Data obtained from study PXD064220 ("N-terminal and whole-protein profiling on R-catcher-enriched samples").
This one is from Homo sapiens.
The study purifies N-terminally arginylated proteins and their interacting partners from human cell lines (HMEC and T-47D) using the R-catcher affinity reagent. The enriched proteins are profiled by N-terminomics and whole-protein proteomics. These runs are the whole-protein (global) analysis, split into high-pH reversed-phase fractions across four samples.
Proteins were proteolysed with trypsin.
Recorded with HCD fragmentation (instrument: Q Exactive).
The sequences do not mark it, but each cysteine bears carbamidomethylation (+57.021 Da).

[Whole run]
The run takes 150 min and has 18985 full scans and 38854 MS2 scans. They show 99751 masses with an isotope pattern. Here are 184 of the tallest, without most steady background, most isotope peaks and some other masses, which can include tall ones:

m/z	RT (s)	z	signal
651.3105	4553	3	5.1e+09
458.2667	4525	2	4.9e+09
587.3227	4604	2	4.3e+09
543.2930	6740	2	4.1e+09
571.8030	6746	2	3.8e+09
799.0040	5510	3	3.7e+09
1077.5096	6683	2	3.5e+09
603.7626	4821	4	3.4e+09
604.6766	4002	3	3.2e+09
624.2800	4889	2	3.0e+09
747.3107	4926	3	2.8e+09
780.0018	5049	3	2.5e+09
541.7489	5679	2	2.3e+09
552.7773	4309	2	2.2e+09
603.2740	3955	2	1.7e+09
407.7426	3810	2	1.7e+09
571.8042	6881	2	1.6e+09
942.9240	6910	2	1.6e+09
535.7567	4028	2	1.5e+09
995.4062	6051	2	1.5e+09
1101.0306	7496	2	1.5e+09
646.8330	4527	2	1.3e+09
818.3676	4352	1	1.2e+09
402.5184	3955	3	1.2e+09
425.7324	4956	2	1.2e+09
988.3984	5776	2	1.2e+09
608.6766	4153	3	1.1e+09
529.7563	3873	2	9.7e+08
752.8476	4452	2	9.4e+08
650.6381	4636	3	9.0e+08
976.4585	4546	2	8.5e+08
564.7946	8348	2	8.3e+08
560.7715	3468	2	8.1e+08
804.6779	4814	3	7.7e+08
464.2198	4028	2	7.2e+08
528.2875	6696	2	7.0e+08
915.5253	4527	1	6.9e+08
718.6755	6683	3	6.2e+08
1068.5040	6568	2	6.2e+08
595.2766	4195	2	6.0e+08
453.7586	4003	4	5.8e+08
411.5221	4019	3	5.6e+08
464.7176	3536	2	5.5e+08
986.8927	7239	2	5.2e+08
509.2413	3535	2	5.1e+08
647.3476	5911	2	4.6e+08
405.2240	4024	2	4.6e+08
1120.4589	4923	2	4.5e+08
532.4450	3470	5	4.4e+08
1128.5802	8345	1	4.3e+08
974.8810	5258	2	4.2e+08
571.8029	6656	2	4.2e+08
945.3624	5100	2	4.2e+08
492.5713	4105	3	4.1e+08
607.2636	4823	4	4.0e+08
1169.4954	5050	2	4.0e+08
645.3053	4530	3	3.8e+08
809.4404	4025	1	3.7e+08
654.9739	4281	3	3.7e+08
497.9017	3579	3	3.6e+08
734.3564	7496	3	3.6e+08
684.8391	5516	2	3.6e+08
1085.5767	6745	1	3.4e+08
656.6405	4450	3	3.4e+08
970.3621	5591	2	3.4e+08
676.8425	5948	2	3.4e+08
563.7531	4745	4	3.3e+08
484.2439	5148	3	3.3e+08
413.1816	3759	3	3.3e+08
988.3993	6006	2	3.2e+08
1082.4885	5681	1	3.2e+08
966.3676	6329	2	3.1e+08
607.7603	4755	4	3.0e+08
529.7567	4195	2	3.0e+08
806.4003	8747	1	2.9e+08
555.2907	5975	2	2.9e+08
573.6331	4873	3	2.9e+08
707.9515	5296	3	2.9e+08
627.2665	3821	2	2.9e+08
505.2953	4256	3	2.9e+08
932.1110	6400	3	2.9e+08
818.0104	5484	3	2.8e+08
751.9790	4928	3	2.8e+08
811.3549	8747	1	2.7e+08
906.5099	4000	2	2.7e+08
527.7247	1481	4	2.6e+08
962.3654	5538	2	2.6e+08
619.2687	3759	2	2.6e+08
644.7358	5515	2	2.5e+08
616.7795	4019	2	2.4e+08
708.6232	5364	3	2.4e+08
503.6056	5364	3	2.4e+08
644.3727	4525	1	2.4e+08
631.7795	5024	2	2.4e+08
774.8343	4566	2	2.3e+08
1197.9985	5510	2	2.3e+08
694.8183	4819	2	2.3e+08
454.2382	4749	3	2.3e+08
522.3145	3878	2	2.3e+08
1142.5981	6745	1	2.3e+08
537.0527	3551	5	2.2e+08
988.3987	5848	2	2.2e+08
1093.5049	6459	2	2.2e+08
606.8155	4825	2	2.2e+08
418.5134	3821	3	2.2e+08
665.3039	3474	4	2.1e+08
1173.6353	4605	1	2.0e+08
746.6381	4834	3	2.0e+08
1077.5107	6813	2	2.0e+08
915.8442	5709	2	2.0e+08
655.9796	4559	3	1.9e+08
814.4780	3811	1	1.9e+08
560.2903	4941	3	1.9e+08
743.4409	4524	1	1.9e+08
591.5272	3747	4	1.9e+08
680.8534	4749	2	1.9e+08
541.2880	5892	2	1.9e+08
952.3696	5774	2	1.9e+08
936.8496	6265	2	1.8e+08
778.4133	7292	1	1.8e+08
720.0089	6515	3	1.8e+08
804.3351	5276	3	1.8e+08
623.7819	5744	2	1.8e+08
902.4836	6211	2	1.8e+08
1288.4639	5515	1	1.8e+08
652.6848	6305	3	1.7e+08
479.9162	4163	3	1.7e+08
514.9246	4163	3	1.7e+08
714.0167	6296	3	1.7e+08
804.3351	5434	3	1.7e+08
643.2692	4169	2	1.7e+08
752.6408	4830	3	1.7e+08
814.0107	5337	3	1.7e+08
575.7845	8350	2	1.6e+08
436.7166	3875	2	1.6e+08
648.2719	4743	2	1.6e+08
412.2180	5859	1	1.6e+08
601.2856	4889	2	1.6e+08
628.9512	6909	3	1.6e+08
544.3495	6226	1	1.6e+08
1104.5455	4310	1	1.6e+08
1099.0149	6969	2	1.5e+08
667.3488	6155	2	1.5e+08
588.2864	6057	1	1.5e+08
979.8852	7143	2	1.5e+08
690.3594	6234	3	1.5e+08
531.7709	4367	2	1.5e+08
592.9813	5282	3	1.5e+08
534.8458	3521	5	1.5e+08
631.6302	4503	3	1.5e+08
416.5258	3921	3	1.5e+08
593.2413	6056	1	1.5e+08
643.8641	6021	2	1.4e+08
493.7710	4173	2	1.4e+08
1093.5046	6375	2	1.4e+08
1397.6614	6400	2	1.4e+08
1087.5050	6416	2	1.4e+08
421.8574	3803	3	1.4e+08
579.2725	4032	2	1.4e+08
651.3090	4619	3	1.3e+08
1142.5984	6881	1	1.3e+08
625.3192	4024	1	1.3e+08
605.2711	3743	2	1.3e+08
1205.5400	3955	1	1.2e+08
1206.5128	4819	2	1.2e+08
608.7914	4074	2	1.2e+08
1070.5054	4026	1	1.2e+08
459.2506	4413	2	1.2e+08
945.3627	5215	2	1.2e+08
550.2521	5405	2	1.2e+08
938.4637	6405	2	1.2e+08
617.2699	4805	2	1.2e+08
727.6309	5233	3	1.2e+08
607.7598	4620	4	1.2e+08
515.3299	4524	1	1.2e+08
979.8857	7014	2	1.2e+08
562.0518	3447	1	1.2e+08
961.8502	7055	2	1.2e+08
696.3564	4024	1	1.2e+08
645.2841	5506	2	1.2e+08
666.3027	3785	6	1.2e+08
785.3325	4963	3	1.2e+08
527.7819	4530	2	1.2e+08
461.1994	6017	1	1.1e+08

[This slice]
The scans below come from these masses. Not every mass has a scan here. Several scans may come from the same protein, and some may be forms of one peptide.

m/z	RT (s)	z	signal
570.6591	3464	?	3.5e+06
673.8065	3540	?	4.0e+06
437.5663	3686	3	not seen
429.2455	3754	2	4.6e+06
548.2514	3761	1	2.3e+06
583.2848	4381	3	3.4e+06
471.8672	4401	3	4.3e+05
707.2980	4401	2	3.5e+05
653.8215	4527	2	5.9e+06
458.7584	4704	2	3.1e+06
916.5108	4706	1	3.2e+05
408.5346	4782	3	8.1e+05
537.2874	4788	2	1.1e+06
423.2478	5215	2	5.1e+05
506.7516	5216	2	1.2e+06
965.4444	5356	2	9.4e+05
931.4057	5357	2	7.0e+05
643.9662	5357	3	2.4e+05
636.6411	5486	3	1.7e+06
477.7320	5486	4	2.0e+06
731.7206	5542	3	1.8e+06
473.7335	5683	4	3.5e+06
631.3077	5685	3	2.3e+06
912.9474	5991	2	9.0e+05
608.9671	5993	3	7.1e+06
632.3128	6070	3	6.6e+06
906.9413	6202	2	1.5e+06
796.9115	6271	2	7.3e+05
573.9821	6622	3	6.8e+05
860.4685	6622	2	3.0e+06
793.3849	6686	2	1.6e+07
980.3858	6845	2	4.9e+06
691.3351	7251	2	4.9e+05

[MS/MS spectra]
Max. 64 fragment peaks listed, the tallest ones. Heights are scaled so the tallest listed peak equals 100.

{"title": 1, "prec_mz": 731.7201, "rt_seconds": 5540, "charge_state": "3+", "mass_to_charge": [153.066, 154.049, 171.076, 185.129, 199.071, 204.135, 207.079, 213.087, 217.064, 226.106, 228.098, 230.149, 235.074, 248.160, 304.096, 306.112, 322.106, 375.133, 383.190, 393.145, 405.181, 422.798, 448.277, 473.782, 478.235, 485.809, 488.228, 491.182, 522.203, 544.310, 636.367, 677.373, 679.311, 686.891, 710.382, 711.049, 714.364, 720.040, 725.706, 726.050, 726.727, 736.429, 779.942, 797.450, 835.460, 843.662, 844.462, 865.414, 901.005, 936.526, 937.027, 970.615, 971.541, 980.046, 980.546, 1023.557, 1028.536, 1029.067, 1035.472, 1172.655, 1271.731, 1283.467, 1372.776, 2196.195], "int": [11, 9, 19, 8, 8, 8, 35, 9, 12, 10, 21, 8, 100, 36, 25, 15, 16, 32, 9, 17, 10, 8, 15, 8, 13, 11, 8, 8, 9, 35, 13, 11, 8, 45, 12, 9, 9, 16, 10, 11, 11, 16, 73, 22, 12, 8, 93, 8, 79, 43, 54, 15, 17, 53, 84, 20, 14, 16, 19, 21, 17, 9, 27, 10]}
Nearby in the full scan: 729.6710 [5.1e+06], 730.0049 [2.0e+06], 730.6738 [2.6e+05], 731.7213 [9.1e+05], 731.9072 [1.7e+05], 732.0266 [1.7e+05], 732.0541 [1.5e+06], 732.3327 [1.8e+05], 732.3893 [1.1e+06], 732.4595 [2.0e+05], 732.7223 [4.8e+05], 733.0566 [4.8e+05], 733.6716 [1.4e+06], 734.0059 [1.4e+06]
Top hit: M[Oxidation]SSALESVTVSDRPLGVSITK
Estimated probability: 0.99
Other contenders: none
From: Cyclic AMP-dependent transcription factor ATF-3 (ATF3, P18847)
Ion assignments: [(171.076, "b2-CH4SO"), (185.129, "int. AL"), (207.079, "a2"), (217.064, "b2-H2O"), (230.149, "y2-H2O"), (235.074, "b2"), (248.160, "y2"), (304.096, "b3-H2O"), (322.106, "b3"), (375.133, "b4-H2O"), (393.145, "b4"), (448.277, "y4"), (485.809, "y9²⁺"), (636.367, "y12²⁺"), (686.891, "y13²⁺"), (710.382, "prec-CH4SO³⁺"), (725.706, "prec-H2O³⁺"), (726.050, "prec-NH3³⁺"), (736.429, "y14²⁺"), (779.942, "y15²⁺"), (835.460, "y16-H2O²⁺"), (844.462, "y16²⁺"), (901.005, "y17²⁺"), (936.526, "y18²⁺"), (937.027, "y18²⁺+i"), (970.615, "y9"), (980.046, "y19²⁺"), (980.546, "y19²⁺+i"), (1023.557, "y20²⁺"), (1172.655, "y11"), (1271.731, "y12"), (1372.776, "y13")]

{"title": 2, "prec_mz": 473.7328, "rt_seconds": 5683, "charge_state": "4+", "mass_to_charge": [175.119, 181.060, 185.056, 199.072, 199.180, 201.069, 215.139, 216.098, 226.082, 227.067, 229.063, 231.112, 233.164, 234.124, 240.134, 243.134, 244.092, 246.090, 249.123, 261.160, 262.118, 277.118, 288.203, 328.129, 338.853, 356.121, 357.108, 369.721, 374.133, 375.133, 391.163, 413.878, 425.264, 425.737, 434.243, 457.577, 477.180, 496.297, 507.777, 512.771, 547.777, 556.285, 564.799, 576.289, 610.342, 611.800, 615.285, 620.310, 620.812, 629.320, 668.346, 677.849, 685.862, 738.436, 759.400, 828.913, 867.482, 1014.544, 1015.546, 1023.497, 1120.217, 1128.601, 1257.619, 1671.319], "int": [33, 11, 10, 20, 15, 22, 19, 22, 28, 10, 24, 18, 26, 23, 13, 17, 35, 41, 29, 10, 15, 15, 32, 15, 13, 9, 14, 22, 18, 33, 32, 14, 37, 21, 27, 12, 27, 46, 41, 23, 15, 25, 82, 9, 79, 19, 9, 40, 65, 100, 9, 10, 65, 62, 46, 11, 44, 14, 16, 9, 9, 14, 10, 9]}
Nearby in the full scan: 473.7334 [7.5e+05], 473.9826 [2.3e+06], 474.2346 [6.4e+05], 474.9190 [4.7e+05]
Top hit: MNEFLENFEKNAHLR
Estimated probability: 0.99
Other contenders: none
From: Protein NipSnap homolog 3A (NIPSNAP3A, Q9UFN0)
Ion assignments: [(175.119, "y1"), (215.139, "int. LE-CO"), (216.098, "int. NE-CO"), (226.082, "int. NE-H2O"), (229.063, "b2-NH3"), (233.164, "int. FL-CO"), (234.124, "int. NF-CO"), (243.134, "int. LE"), (244.092, "int. NE"), (246.090, "b2"), (249.123, "int. EF-CO"), (261.160, "int. FL"), (262.118, "int. NF"), (277.118, "int. EF"), (288.203, "y2"), (338.853, "y8³⁺"), (369.721, "y6²⁺"), (375.133, "b3"), (391.163, "int. NEF"), (425.264, "y3"), (434.243, "y7²⁺"), (457.577, "y11³⁺"), (496.297, "y4"), (507.777, "y8²⁺"), (556.285, "y9-NH3²⁺"), (564.799, "y9²⁺"), (610.342, "y5"), (620.310, "y10-H2O²⁺"), (620.812, "y10-NH3²⁺"), (629.320, "y10²⁺"), (685.862, "y11²⁺"), (738.436, "y6"), (759.400, "y12²⁺"), (867.482, "y7"), (1014.544, "y8"), (1015.546, "y8+i")]

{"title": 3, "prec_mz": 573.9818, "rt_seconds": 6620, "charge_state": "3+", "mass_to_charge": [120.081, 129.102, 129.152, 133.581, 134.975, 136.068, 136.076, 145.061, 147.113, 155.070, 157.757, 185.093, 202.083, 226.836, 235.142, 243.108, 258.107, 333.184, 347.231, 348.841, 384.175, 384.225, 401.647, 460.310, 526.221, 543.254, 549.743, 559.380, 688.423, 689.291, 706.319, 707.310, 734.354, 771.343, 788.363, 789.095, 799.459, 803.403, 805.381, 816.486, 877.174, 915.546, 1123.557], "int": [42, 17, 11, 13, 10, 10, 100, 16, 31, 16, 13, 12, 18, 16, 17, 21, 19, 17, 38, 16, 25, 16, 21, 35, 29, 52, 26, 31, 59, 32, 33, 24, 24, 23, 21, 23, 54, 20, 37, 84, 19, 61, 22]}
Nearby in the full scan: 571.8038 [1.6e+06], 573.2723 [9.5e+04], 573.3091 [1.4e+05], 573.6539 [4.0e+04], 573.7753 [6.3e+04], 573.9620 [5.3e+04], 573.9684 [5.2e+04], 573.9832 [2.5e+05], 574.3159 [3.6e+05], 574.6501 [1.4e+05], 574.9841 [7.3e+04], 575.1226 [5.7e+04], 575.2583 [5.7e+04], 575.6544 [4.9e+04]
Top hit: SGGVNQYVVQEVLSIK
Estimated probability: 0.99
Other contenders: none
From: Condensin complex subunit 1 (NCAPD2, Q15021)
Ion assignments: [(129.102, "y1-H2O"), (136.076, "immonium Y"), (145.061, "b2"), (147.113, "y1"), (202.083, "b3"), (243.108, "int. NQ"), (258.107, "int. QE"), (347.231, "y3"), (460.310, "y4"), (526.221, "b6-NH3"), (543.254, "b6"), (559.380, "y5"), (688.423, "y6"), (689.291, "b7-NH3"), (706.319, "b7"), (788.363, "b8-NH3"), (799.459, "y7-NH3"), (805.381, "b8"), (816.486, "y7"), (915.546, "y8")]

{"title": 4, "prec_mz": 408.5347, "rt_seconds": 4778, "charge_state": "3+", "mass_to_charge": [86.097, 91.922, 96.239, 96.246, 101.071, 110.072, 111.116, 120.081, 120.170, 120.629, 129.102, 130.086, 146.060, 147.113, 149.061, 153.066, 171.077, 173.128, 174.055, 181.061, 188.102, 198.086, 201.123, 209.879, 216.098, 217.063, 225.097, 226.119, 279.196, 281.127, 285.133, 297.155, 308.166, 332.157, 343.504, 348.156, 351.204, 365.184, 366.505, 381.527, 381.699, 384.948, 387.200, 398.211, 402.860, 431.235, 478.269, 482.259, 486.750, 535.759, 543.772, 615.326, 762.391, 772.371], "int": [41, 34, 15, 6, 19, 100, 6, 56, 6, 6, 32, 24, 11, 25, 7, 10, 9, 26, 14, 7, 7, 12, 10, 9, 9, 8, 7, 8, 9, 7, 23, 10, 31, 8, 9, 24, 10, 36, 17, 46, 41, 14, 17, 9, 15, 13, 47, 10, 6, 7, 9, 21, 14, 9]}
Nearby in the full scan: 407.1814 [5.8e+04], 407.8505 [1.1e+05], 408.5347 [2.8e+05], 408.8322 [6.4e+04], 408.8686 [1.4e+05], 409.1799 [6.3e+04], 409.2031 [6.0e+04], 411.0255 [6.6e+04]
Top hit: M[Oxidation]NTVFHIW[Dioxidation]K
Estimated probability: 0.90
Other contenders: none
From: Protein NipSnap homolog 3A (NIPSNAP3A, Q9UFN0)
Ion assignments: [(86.097, "immonium L/I"), (110.072, "immonium H"), (120.081, "immonium F"), (129.102, "y1-H2O"), (130.086, "y1-NH3"), (147.113, "y1"), (173.128, "int. TV-CO"), (188.102, "int. NT-CO"), (198.086, "b2-CH4SO"), (201.123, "int. TV"), (216.098, "int. NT"), (285.133, "int. FH"), (308.166, "y4²⁺"), (348.156, "y2-NH3"), (365.184, "y2"), (381.699, "y5²⁺"), (387.200, "prec-CH4SO³⁺"), (402.860, "prec-NH3³⁺"), (431.235, "y6²⁺"), (478.269, "y3"), (615.326, "y4"), (762.391, "y5")]

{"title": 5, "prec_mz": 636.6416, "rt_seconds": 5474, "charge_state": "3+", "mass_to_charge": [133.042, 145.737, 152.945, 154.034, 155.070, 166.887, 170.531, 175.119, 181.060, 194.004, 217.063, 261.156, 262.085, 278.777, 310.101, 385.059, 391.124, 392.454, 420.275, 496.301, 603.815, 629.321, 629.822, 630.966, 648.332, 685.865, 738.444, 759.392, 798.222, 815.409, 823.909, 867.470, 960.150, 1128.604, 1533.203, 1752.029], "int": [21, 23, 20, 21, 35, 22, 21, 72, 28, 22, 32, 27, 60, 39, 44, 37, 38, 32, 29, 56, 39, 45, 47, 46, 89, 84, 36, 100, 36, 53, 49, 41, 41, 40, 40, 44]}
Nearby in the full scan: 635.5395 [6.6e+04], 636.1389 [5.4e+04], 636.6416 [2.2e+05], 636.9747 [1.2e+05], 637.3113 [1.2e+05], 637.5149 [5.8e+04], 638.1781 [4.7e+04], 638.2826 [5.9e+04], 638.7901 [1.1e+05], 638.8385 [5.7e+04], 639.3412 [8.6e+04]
Relative to scan 2, the neutral mass is about 16.00 Da heavier. The peaks in common include scan 2's y1, y4, y6, y7, y10²⁺, y11²⁺ and y12²⁺. Shifted by that mass: scan 2's b2 to 262.085, b3 to 391.124.
Top hit: M[Oxidation]NEFLENFEKNAHLR
Estimated probability: 0.99
Other contenders: none
From: Protein NipSnap homolog 3A (NIPSNAP3A, Q9UFN0)
Ion assignments: [(175.119, "y1"), (262.085, "b2"), (391.124, "b3"), (496.301, "y4"), (629.321, "y10²⁺"), (629.822, "y10²⁺+i"), (630.966, "prec-NH3³⁺"), (685.865, "y11²⁺"), (738.444, "y6"), (759.392, "y12²⁺"), (815.409, "y13-NH3²⁺"), (823.909, "y13²⁺"), (867.470, "y7"), (1128.604, "y9")]

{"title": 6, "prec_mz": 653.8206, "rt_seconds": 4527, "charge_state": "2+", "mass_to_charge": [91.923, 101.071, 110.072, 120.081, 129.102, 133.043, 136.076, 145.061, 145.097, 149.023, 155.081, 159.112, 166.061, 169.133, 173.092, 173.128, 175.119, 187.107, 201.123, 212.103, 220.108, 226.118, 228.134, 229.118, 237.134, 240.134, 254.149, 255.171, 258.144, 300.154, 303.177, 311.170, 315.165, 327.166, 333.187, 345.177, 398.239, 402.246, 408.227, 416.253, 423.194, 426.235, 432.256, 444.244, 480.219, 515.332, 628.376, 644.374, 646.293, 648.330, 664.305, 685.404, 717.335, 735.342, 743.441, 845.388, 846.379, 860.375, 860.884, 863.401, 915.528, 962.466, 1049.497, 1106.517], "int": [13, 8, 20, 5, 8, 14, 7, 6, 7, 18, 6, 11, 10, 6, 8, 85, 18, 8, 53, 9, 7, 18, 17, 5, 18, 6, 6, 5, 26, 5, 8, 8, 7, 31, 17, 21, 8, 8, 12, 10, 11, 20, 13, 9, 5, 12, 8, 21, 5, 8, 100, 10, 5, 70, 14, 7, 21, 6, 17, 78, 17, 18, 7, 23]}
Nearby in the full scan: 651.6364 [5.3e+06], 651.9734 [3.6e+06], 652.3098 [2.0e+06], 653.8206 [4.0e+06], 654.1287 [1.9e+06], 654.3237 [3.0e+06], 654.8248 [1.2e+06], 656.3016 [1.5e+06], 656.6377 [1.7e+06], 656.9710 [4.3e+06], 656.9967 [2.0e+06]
Top hit: SLGSSREAEGWK
Estimated probability: 0.90
Other contenders: none
From: Melanoma-associated antigen B18 (MAGEB18, Q96M61)
Ion assignments: [(129.102, "y1-H2O"), (173.128, "a2"), (201.123, "b2"), (240.134, "b3-H2O"), (258.144, "b3"), (327.166, "b4-H2O"), (333.187, "y2"), (345.177, "b4"), (962.466, "y8"), (1049.497, "y9"), (1106.517, "y10")]

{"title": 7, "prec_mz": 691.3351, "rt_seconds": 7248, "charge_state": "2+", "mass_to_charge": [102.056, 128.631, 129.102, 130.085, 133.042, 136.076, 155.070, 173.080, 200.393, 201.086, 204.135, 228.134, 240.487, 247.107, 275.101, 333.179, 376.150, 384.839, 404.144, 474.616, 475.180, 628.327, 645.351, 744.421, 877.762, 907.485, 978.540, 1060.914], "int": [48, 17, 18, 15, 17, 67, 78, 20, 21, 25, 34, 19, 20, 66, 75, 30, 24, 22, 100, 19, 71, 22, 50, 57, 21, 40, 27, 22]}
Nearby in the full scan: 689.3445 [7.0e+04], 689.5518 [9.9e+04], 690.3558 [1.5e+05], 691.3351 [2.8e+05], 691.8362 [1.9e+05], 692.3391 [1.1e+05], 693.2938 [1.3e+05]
Top hit: [Gln->pyro-Glu]-QYEAYVQALEGK
Estimated probability: 0.99
Other contenders: none
From: Pre-mRNA-splicing regulator WTAP (WTAP, Q15007)
Ion assignments: [(102.056, "immonium E"), (129.102, "y1-H2O"), (130.085, "y1-NH3"), (136.076, "immonium Y"), (201.086, "int. EA"), (204.135, "y2"), (228.134, "int. VQ"), (247.107, "a2"), (275.101, "b2"), (333.179, "y3"), (376.150, "a3"), (404.144, "b3"), (475.180, "b4"), (628.327, "y6-NH3"), (645.351, "y6"), (744.421, "y7"), (907.485, "y8")]

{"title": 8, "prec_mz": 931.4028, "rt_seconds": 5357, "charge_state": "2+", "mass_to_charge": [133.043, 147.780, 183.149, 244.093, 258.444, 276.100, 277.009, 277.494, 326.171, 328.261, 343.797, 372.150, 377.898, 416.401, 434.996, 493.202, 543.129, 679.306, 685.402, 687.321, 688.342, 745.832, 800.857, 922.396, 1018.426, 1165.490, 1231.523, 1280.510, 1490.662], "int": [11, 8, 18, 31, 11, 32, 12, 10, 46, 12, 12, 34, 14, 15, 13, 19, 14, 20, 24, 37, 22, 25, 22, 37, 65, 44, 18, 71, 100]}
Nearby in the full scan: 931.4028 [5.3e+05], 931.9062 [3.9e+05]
Top hit: QDQPIDFSEDARPSPC
Estimated probability: 0.90
Other contenders: none
From: Large ribosomal subunit protein mL38 (MRPL38, Q96DV4)
Ion assignments: [(133.043, "immonium C(cam)"), (244.093, "b2"), (276.100, "y2"), (326.171, "int. PID"), (372.150, "b3"), (679.306, "b6-H2O"), (687.321, "y6"), (745.832, "y13²⁺"), (800.857, "y14-H2O²⁺"), (922.396, "prec-H2O²⁺"), (1018.426, "y9"), (1165.490, "y10"), (1280.510, "y11"), (1490.662, "y13")]

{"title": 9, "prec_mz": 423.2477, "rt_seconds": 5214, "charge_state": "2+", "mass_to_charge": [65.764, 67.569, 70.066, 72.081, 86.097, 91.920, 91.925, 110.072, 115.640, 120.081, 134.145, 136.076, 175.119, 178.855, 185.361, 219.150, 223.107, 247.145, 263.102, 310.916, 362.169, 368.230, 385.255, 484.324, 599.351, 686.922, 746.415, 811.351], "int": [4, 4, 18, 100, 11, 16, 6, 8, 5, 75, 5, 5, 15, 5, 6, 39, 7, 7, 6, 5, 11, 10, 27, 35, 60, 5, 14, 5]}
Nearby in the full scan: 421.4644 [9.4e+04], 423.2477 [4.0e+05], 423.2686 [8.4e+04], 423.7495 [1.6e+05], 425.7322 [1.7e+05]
Top hit: VFDVPIR
Estimated probability: 0.99
Other contenders: none
From: F-box only protein 3 (FBXO3, Q9UK99)
Ion assignments: [(70.066, "immonium P"), (72.081, "immonium V"), (86.097, "immonium L/I"), (120.081, "immonium F"), (175.119, "y1"), (219.150, "a2"), (247.145, "b2"), (263.102, "int. FD"), (362.169, "b3"), (368.230, "y3-NH3"), (385.255, "y3"), (484.324, "y4"), (599.351, "y5"), (746.415, "y6")]

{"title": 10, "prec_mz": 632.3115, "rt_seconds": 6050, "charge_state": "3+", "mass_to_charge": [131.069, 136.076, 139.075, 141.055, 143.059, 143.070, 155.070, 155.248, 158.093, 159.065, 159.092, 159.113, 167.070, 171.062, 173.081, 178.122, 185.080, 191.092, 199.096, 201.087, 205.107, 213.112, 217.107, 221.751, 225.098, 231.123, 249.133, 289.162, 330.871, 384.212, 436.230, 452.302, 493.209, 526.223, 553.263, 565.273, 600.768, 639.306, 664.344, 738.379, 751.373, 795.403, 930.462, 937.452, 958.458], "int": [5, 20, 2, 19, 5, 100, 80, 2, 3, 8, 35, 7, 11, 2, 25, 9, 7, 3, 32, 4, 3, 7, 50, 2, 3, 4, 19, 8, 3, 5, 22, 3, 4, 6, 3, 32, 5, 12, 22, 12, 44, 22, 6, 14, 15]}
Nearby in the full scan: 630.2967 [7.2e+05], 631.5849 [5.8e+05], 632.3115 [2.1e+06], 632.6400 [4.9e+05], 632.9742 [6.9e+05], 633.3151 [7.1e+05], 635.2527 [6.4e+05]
Top hit: TAHSELVGYWSVEFGGR
Estimated probability: 0.90
Other contenders: none
From: Protein NipSnap homolog 3A (NIPSNAP3A, Q9UFN0)
Ion assignments: [(136.076, "immonium Y"), (158.093, "y1-NH3"), (159.092, "immonium W"), (199.096, "b4²⁺"), (225.098, "int. HS"), (289.162, "y3"), (436.230, "y4"), (526.223, "b5"), (565.273, "y5"), (639.306, "b6"), (664.344, "y6"), (738.379, "b7"), (751.373, "y7"), (795.403, "b8"), (930.462, "a9"), (937.452, "y8"), (958.458, "b9")]

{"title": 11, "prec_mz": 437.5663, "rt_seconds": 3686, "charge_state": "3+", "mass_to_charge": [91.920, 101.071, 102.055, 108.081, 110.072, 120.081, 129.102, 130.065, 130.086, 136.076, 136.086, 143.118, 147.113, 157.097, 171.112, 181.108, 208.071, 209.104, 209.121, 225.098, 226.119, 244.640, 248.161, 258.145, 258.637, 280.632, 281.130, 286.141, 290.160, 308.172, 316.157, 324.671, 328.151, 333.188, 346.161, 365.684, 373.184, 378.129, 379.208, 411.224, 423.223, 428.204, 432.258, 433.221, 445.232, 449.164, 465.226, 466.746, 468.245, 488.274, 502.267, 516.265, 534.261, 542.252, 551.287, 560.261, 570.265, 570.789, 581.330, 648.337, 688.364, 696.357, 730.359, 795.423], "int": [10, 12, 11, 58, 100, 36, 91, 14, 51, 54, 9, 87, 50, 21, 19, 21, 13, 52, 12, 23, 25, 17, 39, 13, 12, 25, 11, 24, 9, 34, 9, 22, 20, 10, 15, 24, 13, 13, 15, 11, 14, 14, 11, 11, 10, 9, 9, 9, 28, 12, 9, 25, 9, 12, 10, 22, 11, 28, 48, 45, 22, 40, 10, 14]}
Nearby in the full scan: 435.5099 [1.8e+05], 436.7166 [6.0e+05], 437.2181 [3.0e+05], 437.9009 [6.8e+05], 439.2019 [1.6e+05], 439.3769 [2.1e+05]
Top hit: AVHAHVN[Deamidated]LGYTK
Estimated probability: 0.99
Other contenders: none
From: Protein NipSnap homolog 3A (NIPSNAP3A, Q9UFN0)
Ion assignments: [(110.072, "immonium H"), (129.102, "y1-H2O"), (130.086, "y1-NH3"), (136.076, "immonium Y"), (143.118, "a2"), (147.113, "y1"), (171.112, "b2"), (181.108, "int. HA-CO"), (209.104, "int. HA"), (248.161, "y2"), (258.637, "b5²⁺"), (286.141, "int. N[Deamidated]LG"), (290.160, "b3-H2O"), (308.172, "b3"), (346.161, "int. HAH"), (365.684, "b7²⁺"), (379.208, "b4"), (411.224, "y3"), (445.232, "int. VHAH"), (466.746, "y8²⁺"), (468.245, "y4"), (488.274, "a5"), (502.267, "y9²⁺"), (516.265, "b5"), (570.789, "y10²⁺"), (581.330, "y5"), (696.357, "y6"), (730.359, "b7"), (795.423, "y7")]

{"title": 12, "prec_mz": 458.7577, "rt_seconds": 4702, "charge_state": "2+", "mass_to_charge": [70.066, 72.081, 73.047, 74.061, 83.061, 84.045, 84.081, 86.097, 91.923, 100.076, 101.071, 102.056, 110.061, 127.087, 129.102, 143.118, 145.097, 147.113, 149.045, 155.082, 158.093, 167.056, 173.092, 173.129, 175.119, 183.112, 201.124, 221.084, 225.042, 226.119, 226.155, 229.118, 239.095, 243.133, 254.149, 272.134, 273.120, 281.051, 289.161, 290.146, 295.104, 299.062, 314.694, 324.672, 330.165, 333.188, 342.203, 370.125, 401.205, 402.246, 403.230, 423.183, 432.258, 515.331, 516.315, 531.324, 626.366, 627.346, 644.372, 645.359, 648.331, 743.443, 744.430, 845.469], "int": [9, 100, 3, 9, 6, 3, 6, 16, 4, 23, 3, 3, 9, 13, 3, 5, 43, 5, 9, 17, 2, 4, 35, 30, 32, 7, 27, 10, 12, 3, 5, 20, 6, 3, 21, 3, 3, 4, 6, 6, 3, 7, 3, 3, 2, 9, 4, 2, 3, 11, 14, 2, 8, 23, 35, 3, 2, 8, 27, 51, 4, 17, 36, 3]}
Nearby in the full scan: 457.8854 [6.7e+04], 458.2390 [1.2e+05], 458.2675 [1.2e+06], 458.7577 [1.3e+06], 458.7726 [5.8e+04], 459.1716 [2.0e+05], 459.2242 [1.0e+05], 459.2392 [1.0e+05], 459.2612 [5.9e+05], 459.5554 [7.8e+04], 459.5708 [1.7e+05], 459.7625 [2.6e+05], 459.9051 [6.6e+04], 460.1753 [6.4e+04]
Top hit: ATVGGLSPSK
Estimated probability: 0.95
Other contenders: none
From: Collagen alpha-1(XX) chain (COL20A1, Q9P218)
Ion assignments: [(70.066, "immonium P"), (72.081, "immonium V"), (74.061, "immonium T"), (84.081, "immonium K-NH3"), (86.097, "immonium L/I"), (129.102, "y1-H2O"), (145.097, "a2"), (147.113, "y1"), (155.082, "b2-H2O"), (173.092, "b2"), (173.129, "int. TV-CO"), (183.112, "int. TV-H2O"), (201.124, "int. TV"), (254.149, "b3-H2O"), (401.205, "y4-NH3"), (531.324, "y5"), (627.346, "y7-H2O"), (645.359, "y7"), (744.430, "y8"), (845.469, "y9")]

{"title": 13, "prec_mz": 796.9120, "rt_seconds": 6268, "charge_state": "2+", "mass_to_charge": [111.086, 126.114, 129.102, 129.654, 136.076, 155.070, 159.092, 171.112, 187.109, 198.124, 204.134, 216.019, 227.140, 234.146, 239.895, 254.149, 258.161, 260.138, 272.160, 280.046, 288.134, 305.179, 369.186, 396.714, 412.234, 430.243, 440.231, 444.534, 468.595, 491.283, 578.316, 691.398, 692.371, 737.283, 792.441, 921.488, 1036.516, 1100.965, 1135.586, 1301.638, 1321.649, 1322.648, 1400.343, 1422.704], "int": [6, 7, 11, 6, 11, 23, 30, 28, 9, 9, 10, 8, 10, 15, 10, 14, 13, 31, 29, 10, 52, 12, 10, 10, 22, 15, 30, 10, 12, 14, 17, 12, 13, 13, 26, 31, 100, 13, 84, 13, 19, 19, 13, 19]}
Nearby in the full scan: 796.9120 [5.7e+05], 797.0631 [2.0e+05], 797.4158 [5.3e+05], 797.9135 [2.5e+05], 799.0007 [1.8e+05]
Top hit: VATWVDETLSSVASK
Estimated probability: 0.99
Other contenders: none
From: E3 ubiquitin-protein ligase UBR5 (UBR5, O95071)
Ion assignments: [(129.102, "y1-H2O"), (159.092, "immonium W"), (171.112, "b2"), (187.109, "int. SV"), (234.146, "y2"), (254.149, "b3-H2O"), (260.138, "int. TW-CO"), (272.160, "b3"), (288.134, "int. TW"), (305.179, "y3"), (440.231, "b4-H2O"), (491.283, "y5"), (578.316, "y6"), (691.398, "y7"), (792.441, "y8"), (921.488, "y9"), (1036.516, "y10"), (1135.586, "y11"), (1321.649, "y12"), (1322.648, "y12+i"), (1422.704, "y13")]

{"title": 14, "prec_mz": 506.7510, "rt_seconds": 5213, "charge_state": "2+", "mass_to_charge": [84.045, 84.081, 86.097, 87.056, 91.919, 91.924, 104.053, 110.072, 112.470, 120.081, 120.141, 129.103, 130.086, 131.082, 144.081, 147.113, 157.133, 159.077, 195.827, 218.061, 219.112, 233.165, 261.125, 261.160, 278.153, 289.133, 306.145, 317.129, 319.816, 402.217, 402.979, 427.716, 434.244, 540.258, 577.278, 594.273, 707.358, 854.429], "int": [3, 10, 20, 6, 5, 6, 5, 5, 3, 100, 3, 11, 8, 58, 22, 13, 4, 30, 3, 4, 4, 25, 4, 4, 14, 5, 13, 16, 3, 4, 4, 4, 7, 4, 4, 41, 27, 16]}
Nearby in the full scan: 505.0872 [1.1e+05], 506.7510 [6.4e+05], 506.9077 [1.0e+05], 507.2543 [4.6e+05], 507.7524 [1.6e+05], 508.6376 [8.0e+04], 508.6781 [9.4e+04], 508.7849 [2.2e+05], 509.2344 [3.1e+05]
Top hit: SAFLCGVMK
Estimated probability: 0.99
Other contenders: none
From: Heterogeneous nuclear ribonucleoprotein Q (SYNCRIP, O60506) (or a close relative)
Ion assignments: [(84.081, "immonium K-NH3"), (86.097, "immonium L/I"), (104.053, "immonium M"), (120.081, "immonium F"), (129.103, "y1-H2O"), (130.086, "y1-NH3"), (131.082, "a2"), (147.113, "y1"), (159.077, "b2"), (218.061, "int. CG"), (219.112, "int. AF"), (233.165, "int. FL-CO"), (261.125, "y2-NH3"), (261.160, "int. FL"), (278.153, "y2"), (306.145, "b3"), (317.129, "int. CGV"), (427.716, "y7²⁺"), (434.244, "y4"), (594.273, "y5"), (707.358, "y6"), (854.429, "y7")]

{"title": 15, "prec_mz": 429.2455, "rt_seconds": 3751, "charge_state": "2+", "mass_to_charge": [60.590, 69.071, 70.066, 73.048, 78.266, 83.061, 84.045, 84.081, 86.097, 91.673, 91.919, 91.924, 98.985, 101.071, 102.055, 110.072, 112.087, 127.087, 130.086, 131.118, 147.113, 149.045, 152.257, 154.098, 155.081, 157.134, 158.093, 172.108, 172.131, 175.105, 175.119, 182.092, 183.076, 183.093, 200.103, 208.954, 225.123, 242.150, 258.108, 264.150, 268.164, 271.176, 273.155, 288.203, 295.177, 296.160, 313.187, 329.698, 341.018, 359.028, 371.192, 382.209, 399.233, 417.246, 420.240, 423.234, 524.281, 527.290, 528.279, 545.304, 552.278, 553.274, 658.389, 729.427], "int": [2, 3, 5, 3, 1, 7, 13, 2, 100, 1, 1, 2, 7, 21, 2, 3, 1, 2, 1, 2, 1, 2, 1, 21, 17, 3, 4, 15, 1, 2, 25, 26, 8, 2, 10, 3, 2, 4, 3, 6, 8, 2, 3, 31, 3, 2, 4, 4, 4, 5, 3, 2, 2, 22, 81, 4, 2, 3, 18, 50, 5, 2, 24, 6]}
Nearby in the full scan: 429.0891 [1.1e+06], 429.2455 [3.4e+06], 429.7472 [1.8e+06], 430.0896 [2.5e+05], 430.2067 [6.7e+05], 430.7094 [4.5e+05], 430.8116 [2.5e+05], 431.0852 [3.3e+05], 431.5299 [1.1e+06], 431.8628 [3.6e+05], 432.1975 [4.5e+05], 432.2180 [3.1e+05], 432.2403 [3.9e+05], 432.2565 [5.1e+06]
Top hit: QAIQELR
Estimated probability: 0.98
Other contenders: none
From: Large ribosomal subunit protein mL38 (MRPL38, Q96DV4) (or a close relative)
Ion assignments: [(84.045, "immonium E-H2O"), (86.097, "immonium L/I"), (101.071, "a1"), (102.055, "immonium E"), (112.087, "immonium R-NH3"), (158.093, "y1-NH3"), (172.108, "a2"), (175.119, "y1"), (182.092, "b2-H2O"), (183.076, "b2-NH3"), (200.103, "b2"), (242.150, "int. IQ"), (258.108, "int. QE"), (264.150, "y4-H2O²⁺"), (271.176, "y2-NH3"), (273.155, "y4²⁺"), (288.203, "y2"), (295.177, "b3-H2O"), (296.160, "b3-NH3"), (313.187, "b3"), (329.698, "y5²⁺"), (371.192, "int. IQE"), (399.233, "y3-H2O"), (417.246, "y3"), (420.240, "prec-H2O²⁺"), (423.234, "b4-H2O"), (527.290, "y4-H2O"), (528.279, "y4-NH3"), (545.304, "y4"), (552.278, "b5-H2O"), (658.389, "y5"), (729.427, "y6")]

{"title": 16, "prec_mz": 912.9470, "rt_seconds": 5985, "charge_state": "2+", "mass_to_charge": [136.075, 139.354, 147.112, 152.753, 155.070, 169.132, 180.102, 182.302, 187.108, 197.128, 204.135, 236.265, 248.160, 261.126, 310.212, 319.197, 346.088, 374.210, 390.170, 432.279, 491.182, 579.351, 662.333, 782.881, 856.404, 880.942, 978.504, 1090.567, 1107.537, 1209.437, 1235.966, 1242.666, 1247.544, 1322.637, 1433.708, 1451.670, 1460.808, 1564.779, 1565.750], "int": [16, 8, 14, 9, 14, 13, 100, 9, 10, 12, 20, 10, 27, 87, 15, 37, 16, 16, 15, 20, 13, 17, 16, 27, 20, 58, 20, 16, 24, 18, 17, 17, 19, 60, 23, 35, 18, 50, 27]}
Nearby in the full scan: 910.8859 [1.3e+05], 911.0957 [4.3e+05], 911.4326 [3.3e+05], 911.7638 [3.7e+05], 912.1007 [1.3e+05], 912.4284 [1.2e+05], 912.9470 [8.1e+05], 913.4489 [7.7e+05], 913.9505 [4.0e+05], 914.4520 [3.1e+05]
Top hit: LM[Oxidation]LESQEFDHFLATK
Estimated probability: 0.99
Other contenders: none
From: 2-oxoadipate dehydrogenase complex component E1 (DHTKD1, Q96HY7)
Ion assignments: [(147.112, "y1"), (197.128, "b2-CH4SO"), (248.160, "y2"), (261.126, "b2"), (310.212, "b3-CH4SO"), (319.197, "y3"), (374.210, "b3"), (390.170, "int. M[Oxidation]LE"), (432.279, "y4"), (579.351, "y5"), (782.881, "y13²⁺"), (856.404, "y14²⁺"), (880.942, "prec-CH4SO²⁺"), (978.504, "y8"), (1107.537, "y9"), (1322.637, "y11"), (1451.670, "y12"), (1564.779, "y13")]

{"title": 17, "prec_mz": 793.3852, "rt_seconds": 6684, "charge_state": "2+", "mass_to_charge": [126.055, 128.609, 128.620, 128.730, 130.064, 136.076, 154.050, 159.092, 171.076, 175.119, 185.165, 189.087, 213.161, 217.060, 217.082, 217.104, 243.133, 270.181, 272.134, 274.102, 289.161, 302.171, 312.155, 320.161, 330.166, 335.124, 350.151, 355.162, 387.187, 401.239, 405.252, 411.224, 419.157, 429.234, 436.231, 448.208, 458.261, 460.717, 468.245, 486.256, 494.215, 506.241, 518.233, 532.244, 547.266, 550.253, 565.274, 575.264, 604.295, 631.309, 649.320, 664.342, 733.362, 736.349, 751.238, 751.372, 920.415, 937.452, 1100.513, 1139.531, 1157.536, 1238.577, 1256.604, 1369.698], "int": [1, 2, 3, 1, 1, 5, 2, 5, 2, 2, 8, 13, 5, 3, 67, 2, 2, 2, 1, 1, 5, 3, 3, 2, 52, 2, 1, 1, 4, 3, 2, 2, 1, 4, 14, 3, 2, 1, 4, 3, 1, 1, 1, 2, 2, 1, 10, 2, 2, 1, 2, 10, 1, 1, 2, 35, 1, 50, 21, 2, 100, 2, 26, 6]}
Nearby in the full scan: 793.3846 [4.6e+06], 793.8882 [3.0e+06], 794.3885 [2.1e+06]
Against scan 10, the neutral mass is about 309.16 Da lighter. Recurring here: that scan's y3, y4, y5, y6, y7 and y8. Moved by the same mass: scan 10's b8 to 486.256 (b5 here).
Top hit: SELVGYWSVEFGGR
Estimated probability: 0.99
Other contenders: none
From: Protein NipSnap homolog 3A (NIPSNAP3A, Q9UFN0)
Ion assignments: [(136.076, "immonium Y"), (159.092, "immonium W"), (175.119, "y1"), (185.165, "int. LV-CO"), (189.087, "a2"), (213.161, "int. LV"), (217.082, "b2"), (243.133, "int. EL"), (270.181, "int. LVG"), (272.134, "y3-NH3"), (289.161, "y3"), (302.171, "a3"), (312.155, "b3-H2O"), (320.161, "int. VGY"), (330.166, "b3"), (350.151, "int. YW"), (401.239, "a4"), (411.224, "b4-H2O"), (429.234, "b4"), (436.231, "y4"), (458.261, "a5"), (460.717, "y8-NH3²⁺"), (468.245, "b5-H2O"), (486.256, "b5"), (506.241, "int. VGYW"), (547.266, "y5-H2O"), (565.274, "y5"), (631.309, "b6-H2O"), (649.320, "b6"), (664.342, "y6"), (733.362, "y7-H2O"), (751.372, "y7"), (937.452, "y8"), (1100.513, "y9"), (1139.531, "y10-H2O"), (1157.536, "y10"), (1256.604, "y11"), (1369.698, "y12")]

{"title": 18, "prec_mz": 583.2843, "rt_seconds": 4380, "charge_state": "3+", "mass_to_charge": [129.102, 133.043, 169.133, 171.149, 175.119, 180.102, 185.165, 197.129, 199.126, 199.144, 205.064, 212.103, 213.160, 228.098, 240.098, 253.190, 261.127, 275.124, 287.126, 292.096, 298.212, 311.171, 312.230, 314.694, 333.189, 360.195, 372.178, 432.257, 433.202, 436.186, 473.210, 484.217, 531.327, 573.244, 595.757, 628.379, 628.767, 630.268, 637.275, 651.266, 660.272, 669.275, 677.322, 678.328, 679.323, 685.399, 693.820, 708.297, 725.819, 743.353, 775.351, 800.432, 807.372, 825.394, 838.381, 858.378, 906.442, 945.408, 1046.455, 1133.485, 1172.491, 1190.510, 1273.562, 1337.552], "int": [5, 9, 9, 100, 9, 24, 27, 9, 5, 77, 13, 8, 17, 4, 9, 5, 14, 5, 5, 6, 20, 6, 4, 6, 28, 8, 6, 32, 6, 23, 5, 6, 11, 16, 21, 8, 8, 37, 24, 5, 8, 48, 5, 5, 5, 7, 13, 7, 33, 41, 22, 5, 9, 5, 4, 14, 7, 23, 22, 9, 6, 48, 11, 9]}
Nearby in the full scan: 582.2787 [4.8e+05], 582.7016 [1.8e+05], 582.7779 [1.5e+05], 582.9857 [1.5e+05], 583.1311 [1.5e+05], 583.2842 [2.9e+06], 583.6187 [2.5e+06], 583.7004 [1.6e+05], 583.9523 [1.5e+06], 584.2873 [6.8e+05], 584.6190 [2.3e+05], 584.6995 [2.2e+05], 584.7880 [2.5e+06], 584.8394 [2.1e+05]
Top hit: VVVLM[Oxidation]GSTSDLGHCEK
Estimated probability: 0.99
Other contenders: none
From: Bifunctional phosphoribosylaminoimidazole carboxylase/phosphoribosylaminoimidazole succinocarboxamide synthetase (PAICS, P22234)
Ion assignments: [(129.102, "y1-H2O"), (133.043, "immonium C(cam)"), (171.149, "a2"), (185.165, "int. VL-CO"), (199.144, "b2"), (205.064, "int. M[Oxidation]G"), (213.160, "int. VL"), (261.127, "int. LM[Oxidation]"), (287.126, "y4²⁺"), (292.096, "int. M[Oxidation]GS"), (298.212, "b3"), (312.230, "int. VVL"), (360.195, "int. VLM[Oxidation]"), (372.178, "y6²⁺"), (436.186, "y3"), (473.210, "y8²⁺"), (484.217, "y13³⁺"), (573.244, "y4"), (595.757, "y11²⁺"), (630.268, "y5"), (637.275, "y12-CH4SO²⁺"), (660.272, "y12-H2O²⁺"), (669.275, "y12²⁺"), (693.820, "y13-CH4SO²⁺"), (725.819, "y13²⁺"), (743.353, "y6"), (775.351, "y14²⁺"), (858.378, "y7"), (945.408, "y8"), (1046.455, "y9"), (1133.485, "y10"), (1172.491, "y11-H2O"), (1190.510, "y11"), (1337.552, "y12")]

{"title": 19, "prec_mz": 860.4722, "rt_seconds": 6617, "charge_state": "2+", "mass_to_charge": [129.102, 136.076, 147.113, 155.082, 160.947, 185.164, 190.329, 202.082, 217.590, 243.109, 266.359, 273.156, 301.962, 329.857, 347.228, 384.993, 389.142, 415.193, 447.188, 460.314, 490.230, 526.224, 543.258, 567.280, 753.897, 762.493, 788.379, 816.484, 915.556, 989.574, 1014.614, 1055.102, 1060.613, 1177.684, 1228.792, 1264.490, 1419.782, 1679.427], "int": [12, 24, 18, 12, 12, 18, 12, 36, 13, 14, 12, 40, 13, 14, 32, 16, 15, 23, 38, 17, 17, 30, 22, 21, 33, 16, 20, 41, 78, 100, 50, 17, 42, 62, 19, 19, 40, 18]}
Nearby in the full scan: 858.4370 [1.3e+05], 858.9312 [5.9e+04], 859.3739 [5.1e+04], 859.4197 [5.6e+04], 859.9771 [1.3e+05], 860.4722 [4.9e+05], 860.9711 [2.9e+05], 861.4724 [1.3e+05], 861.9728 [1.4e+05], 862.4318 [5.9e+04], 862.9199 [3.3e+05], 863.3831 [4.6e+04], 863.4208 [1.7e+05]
Same neutral mass as scan 3, in a different charge state and at about the same time. Shared peaks include scan 3's b3, b6, y1, y3, y4, y7 and y8.
Top hit: SGGVNQYVVQEVLSIK
Estimated probability: 0.99
Other contenders: none
From: Condensin complex subunit 1 (NCAPD2, Q15021)
Ion assignments: [(129.102, "y1-H2O"), (136.076, "immonium Y"), (147.113, "y1"), (202.082, "b3"), (243.109, "int. NQ"), (347.228, "y3"), (415.193, "b5"), (460.314, "y4"), (526.224, "b6-NH3"), (543.258, "b6"), (816.484, "y7"), (915.556, "y8"), (1014.614, "y9"), (1177.684, "y10"), (1419.782, "y12")]

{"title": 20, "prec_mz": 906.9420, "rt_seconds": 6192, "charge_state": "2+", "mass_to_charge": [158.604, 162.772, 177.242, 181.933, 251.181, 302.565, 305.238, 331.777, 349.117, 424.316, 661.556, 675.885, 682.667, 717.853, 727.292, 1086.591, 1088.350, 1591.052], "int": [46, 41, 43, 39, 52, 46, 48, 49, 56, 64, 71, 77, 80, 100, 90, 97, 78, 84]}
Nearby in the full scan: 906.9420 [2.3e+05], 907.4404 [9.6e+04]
Top hit: no reliable match

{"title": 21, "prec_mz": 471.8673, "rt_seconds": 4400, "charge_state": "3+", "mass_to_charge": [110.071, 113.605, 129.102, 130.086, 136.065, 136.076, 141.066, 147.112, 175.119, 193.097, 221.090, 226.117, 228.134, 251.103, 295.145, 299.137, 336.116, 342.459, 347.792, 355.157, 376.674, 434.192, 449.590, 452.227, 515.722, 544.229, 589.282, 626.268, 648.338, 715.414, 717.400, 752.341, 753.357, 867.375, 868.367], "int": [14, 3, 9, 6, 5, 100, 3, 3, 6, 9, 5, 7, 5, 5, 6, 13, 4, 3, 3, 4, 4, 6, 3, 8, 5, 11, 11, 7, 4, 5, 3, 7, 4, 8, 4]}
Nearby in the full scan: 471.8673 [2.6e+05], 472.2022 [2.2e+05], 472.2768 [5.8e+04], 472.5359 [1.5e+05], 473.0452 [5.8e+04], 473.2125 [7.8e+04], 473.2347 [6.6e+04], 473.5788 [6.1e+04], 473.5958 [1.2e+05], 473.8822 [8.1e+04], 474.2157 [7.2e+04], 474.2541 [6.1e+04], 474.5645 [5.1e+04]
Top hit: YYGYDYHNYR
Estimated probability: 0.99
Other contenders: none
From: Heterogeneous nuclear ribonucleoprotein Q (SYNCRIP, O60506)
Ion assignments: [(110.071, "immonium H"), (136.076, "immonium Y"), (175.119, "y1"), (193.097, "int. YG-CO"), (221.090, "int. YG"), (295.145, "y4²⁺"), (299.137, "a2"), (336.116, "int. GYD"), (376.674, "y5²⁺"), (434.192, "y6²⁺"), (452.227, "y3"), (515.722, "y7²⁺"), (544.229, "y8²⁺"), (589.282, "y4"), (752.341, "y5"), (867.375, "y6")]

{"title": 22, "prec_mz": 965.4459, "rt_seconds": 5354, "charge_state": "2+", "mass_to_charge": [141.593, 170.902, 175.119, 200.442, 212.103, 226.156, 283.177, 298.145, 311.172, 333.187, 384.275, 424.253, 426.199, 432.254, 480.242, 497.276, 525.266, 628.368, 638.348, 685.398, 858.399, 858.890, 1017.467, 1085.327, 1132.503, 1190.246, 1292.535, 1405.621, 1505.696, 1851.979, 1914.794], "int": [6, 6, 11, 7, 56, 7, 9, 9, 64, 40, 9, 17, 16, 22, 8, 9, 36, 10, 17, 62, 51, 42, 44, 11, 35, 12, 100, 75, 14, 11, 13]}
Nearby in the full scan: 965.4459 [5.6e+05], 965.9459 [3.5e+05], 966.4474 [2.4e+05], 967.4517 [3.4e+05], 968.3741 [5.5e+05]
Top hit: PDNVVLCLLAADEDDDR
Estimated probability: 0.90
Other contenders: none
From: Growth arrest and DNA damage-inducible protein GADD45 alpha (GADD45A, P24522)
Ion assignments: [(175.119, "y1"), (426.199, "b4"), (525.266, "b5"), (638.348, "b6"), (1132.503, "y10"), (1292.535, "y11"), (1405.621, "y12")]

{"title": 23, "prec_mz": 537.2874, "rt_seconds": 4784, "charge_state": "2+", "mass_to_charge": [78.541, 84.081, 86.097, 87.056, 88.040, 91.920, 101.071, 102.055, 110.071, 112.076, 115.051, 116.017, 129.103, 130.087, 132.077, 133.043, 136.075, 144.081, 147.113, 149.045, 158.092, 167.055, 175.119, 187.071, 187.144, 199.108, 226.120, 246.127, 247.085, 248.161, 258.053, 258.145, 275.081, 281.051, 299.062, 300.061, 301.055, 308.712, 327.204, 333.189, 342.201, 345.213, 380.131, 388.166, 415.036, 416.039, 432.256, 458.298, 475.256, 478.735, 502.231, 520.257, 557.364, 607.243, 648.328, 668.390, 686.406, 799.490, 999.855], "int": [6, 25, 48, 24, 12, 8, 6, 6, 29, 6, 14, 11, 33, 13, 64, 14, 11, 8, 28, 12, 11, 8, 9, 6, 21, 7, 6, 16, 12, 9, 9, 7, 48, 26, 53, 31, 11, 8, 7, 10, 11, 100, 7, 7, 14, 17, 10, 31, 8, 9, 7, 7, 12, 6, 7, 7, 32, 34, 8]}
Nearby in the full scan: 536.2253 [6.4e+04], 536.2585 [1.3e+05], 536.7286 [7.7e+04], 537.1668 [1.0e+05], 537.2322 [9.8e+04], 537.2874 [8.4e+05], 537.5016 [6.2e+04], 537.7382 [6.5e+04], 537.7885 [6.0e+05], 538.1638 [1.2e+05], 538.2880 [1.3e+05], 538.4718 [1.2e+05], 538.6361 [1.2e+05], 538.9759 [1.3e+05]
Top hit: NCLEVLPTK
Estimated probability: 0.99
Other contenders: none
From: E3 ubiquitin-protein ligase UBR5 (UBR5, O95071)
Ion assignments: [(84.081, "immonium K-NH3"), (86.097, "immonium L/I"), (87.056, "a1"), (102.055, "immonium E"), (129.103, "y1-H2O"), (130.087, "y1-NH3"), (133.043, "immonium C(cam)"), (147.113, "y1"), (199.108, "int. PT"), (247.085, "a2"), (248.161, "y2"), (258.053, "b2-NH3"), (275.081, "b2"), (327.204, "y3-H2O"), (342.201, "int. LEV"), (345.213, "y3"), (388.166, "b3"), (458.298, "y4"), (502.231, "int. CLEV"), (557.364, "y5"), (668.390, "y6-H2O"), (686.406, "y6"), (799.490, "y7")]

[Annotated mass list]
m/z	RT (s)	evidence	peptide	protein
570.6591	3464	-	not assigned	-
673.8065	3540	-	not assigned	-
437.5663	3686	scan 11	AVHAHVN[Deamidated]LGYTK	NIPSNAP3A
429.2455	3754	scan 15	QAIQELR	MRPL38 (or a close relative)
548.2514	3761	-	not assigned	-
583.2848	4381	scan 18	VVVLM[Oxidation]GSTSDLGHCEK	PAICS
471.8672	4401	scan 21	YYGYDYHNYR	SYNCRIP
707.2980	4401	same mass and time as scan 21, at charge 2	YYGYDYHNYR	SYNCRIP
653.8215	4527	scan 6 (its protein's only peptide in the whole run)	SLGSSREAEGWK	MAGEB18 (rests on one peptide)
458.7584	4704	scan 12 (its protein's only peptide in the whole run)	ATVGGLSPSK	COL20A1 (rests on one peptide)
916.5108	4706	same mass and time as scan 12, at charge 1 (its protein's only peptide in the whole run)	ATVGGLSPSK	COL20A1 (rests on one peptide)
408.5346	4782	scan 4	M[Oxidation]NTVFHIW[Dioxidation]K	NIPSNAP3A
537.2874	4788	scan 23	NCLEVLPTK	UBR5
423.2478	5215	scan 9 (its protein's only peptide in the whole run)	VFDVPIR	FBXO3 (rests on one peptide)
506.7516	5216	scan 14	SAFLCGVMK	SYNCRIP (or a close relative)
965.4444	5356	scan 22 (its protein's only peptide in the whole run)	PDNVVLCLLAADEDDDR	GADD45A (rests on one peptide)
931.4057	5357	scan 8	QDQPIDFSEDARPSPC	MRPL38
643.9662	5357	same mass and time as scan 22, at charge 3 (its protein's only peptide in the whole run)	PDNVVLCLLAADEDDDR	GADD45A (rests on one peptide)
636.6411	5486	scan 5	M[Oxidation]NEFLENFEKNAHLR	NIPSNAP3A
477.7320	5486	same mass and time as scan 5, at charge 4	M[Oxidation]NEFLENFEKNAHLR	NIPSNAP3A
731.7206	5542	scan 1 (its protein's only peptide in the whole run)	M[Oxidation]SSALESVTVSDRPLGVSITK	ATF3 (rests on one peptide)
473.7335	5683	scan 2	MNEFLENFEKNAHLR	NIPSNAP3A
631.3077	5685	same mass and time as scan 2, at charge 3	MNEFLENFEKNAHLR	NIPSNAP3A
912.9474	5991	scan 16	LM[Oxidation]LESQEFDHFLATK	DHTKD1
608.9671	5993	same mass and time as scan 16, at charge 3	LM[Oxidation]LESQEFDHFLATK	DHTKD1
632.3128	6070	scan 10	TAHSELVGYWSVEFGGR	NIPSNAP3A
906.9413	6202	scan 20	not assigned	-
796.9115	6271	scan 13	VATWVDETLSSVASK	UBR5
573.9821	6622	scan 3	SGGVNQYVVQEVLSIK	NCAPD2
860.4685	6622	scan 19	SGGVNQYVVQEVLSIK	NCAPD2
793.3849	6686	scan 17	SELVGYWSVEFGGR	NIPSNAP3A
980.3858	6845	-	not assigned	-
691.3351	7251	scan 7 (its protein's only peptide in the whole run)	[Gln->pyro-Glu]-QYEAYVQALEGK	WTAP (rests on one peptide)

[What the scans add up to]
- Scans 2, 4, 5, 10, 11 and 17: 5 peptides of Protein NipSnap homolog 3A (NIPSNAP3A, Q9UFN0). These scans cover residues 49-89 and 168-179 of its 247 residues.
- Scans 8 and 15: 2 peptides of Large ribosomal subunit protein mL38 (MRPL38, Q96DV4). These scans cover residues 108-114 and 275-290 of its 380 residues. 1 of the peptides could also come from a close relative.
- Scans 13 and 23: 2 peptides of E3 ubiquitin-protein ligase UBR5 (UBR5, O95071). These scans cover residues 443-457 and 2093-2101 of its 2799 residues.
- Scans 14 and 21: 2 peptides of Heterogeneous nuclear ribonucleoprotein Q (SYNCRIP, O60506). These scans cover residues 92-100 and 469-478 of its 623 residues. 1 of the peptides could also come from a close relative.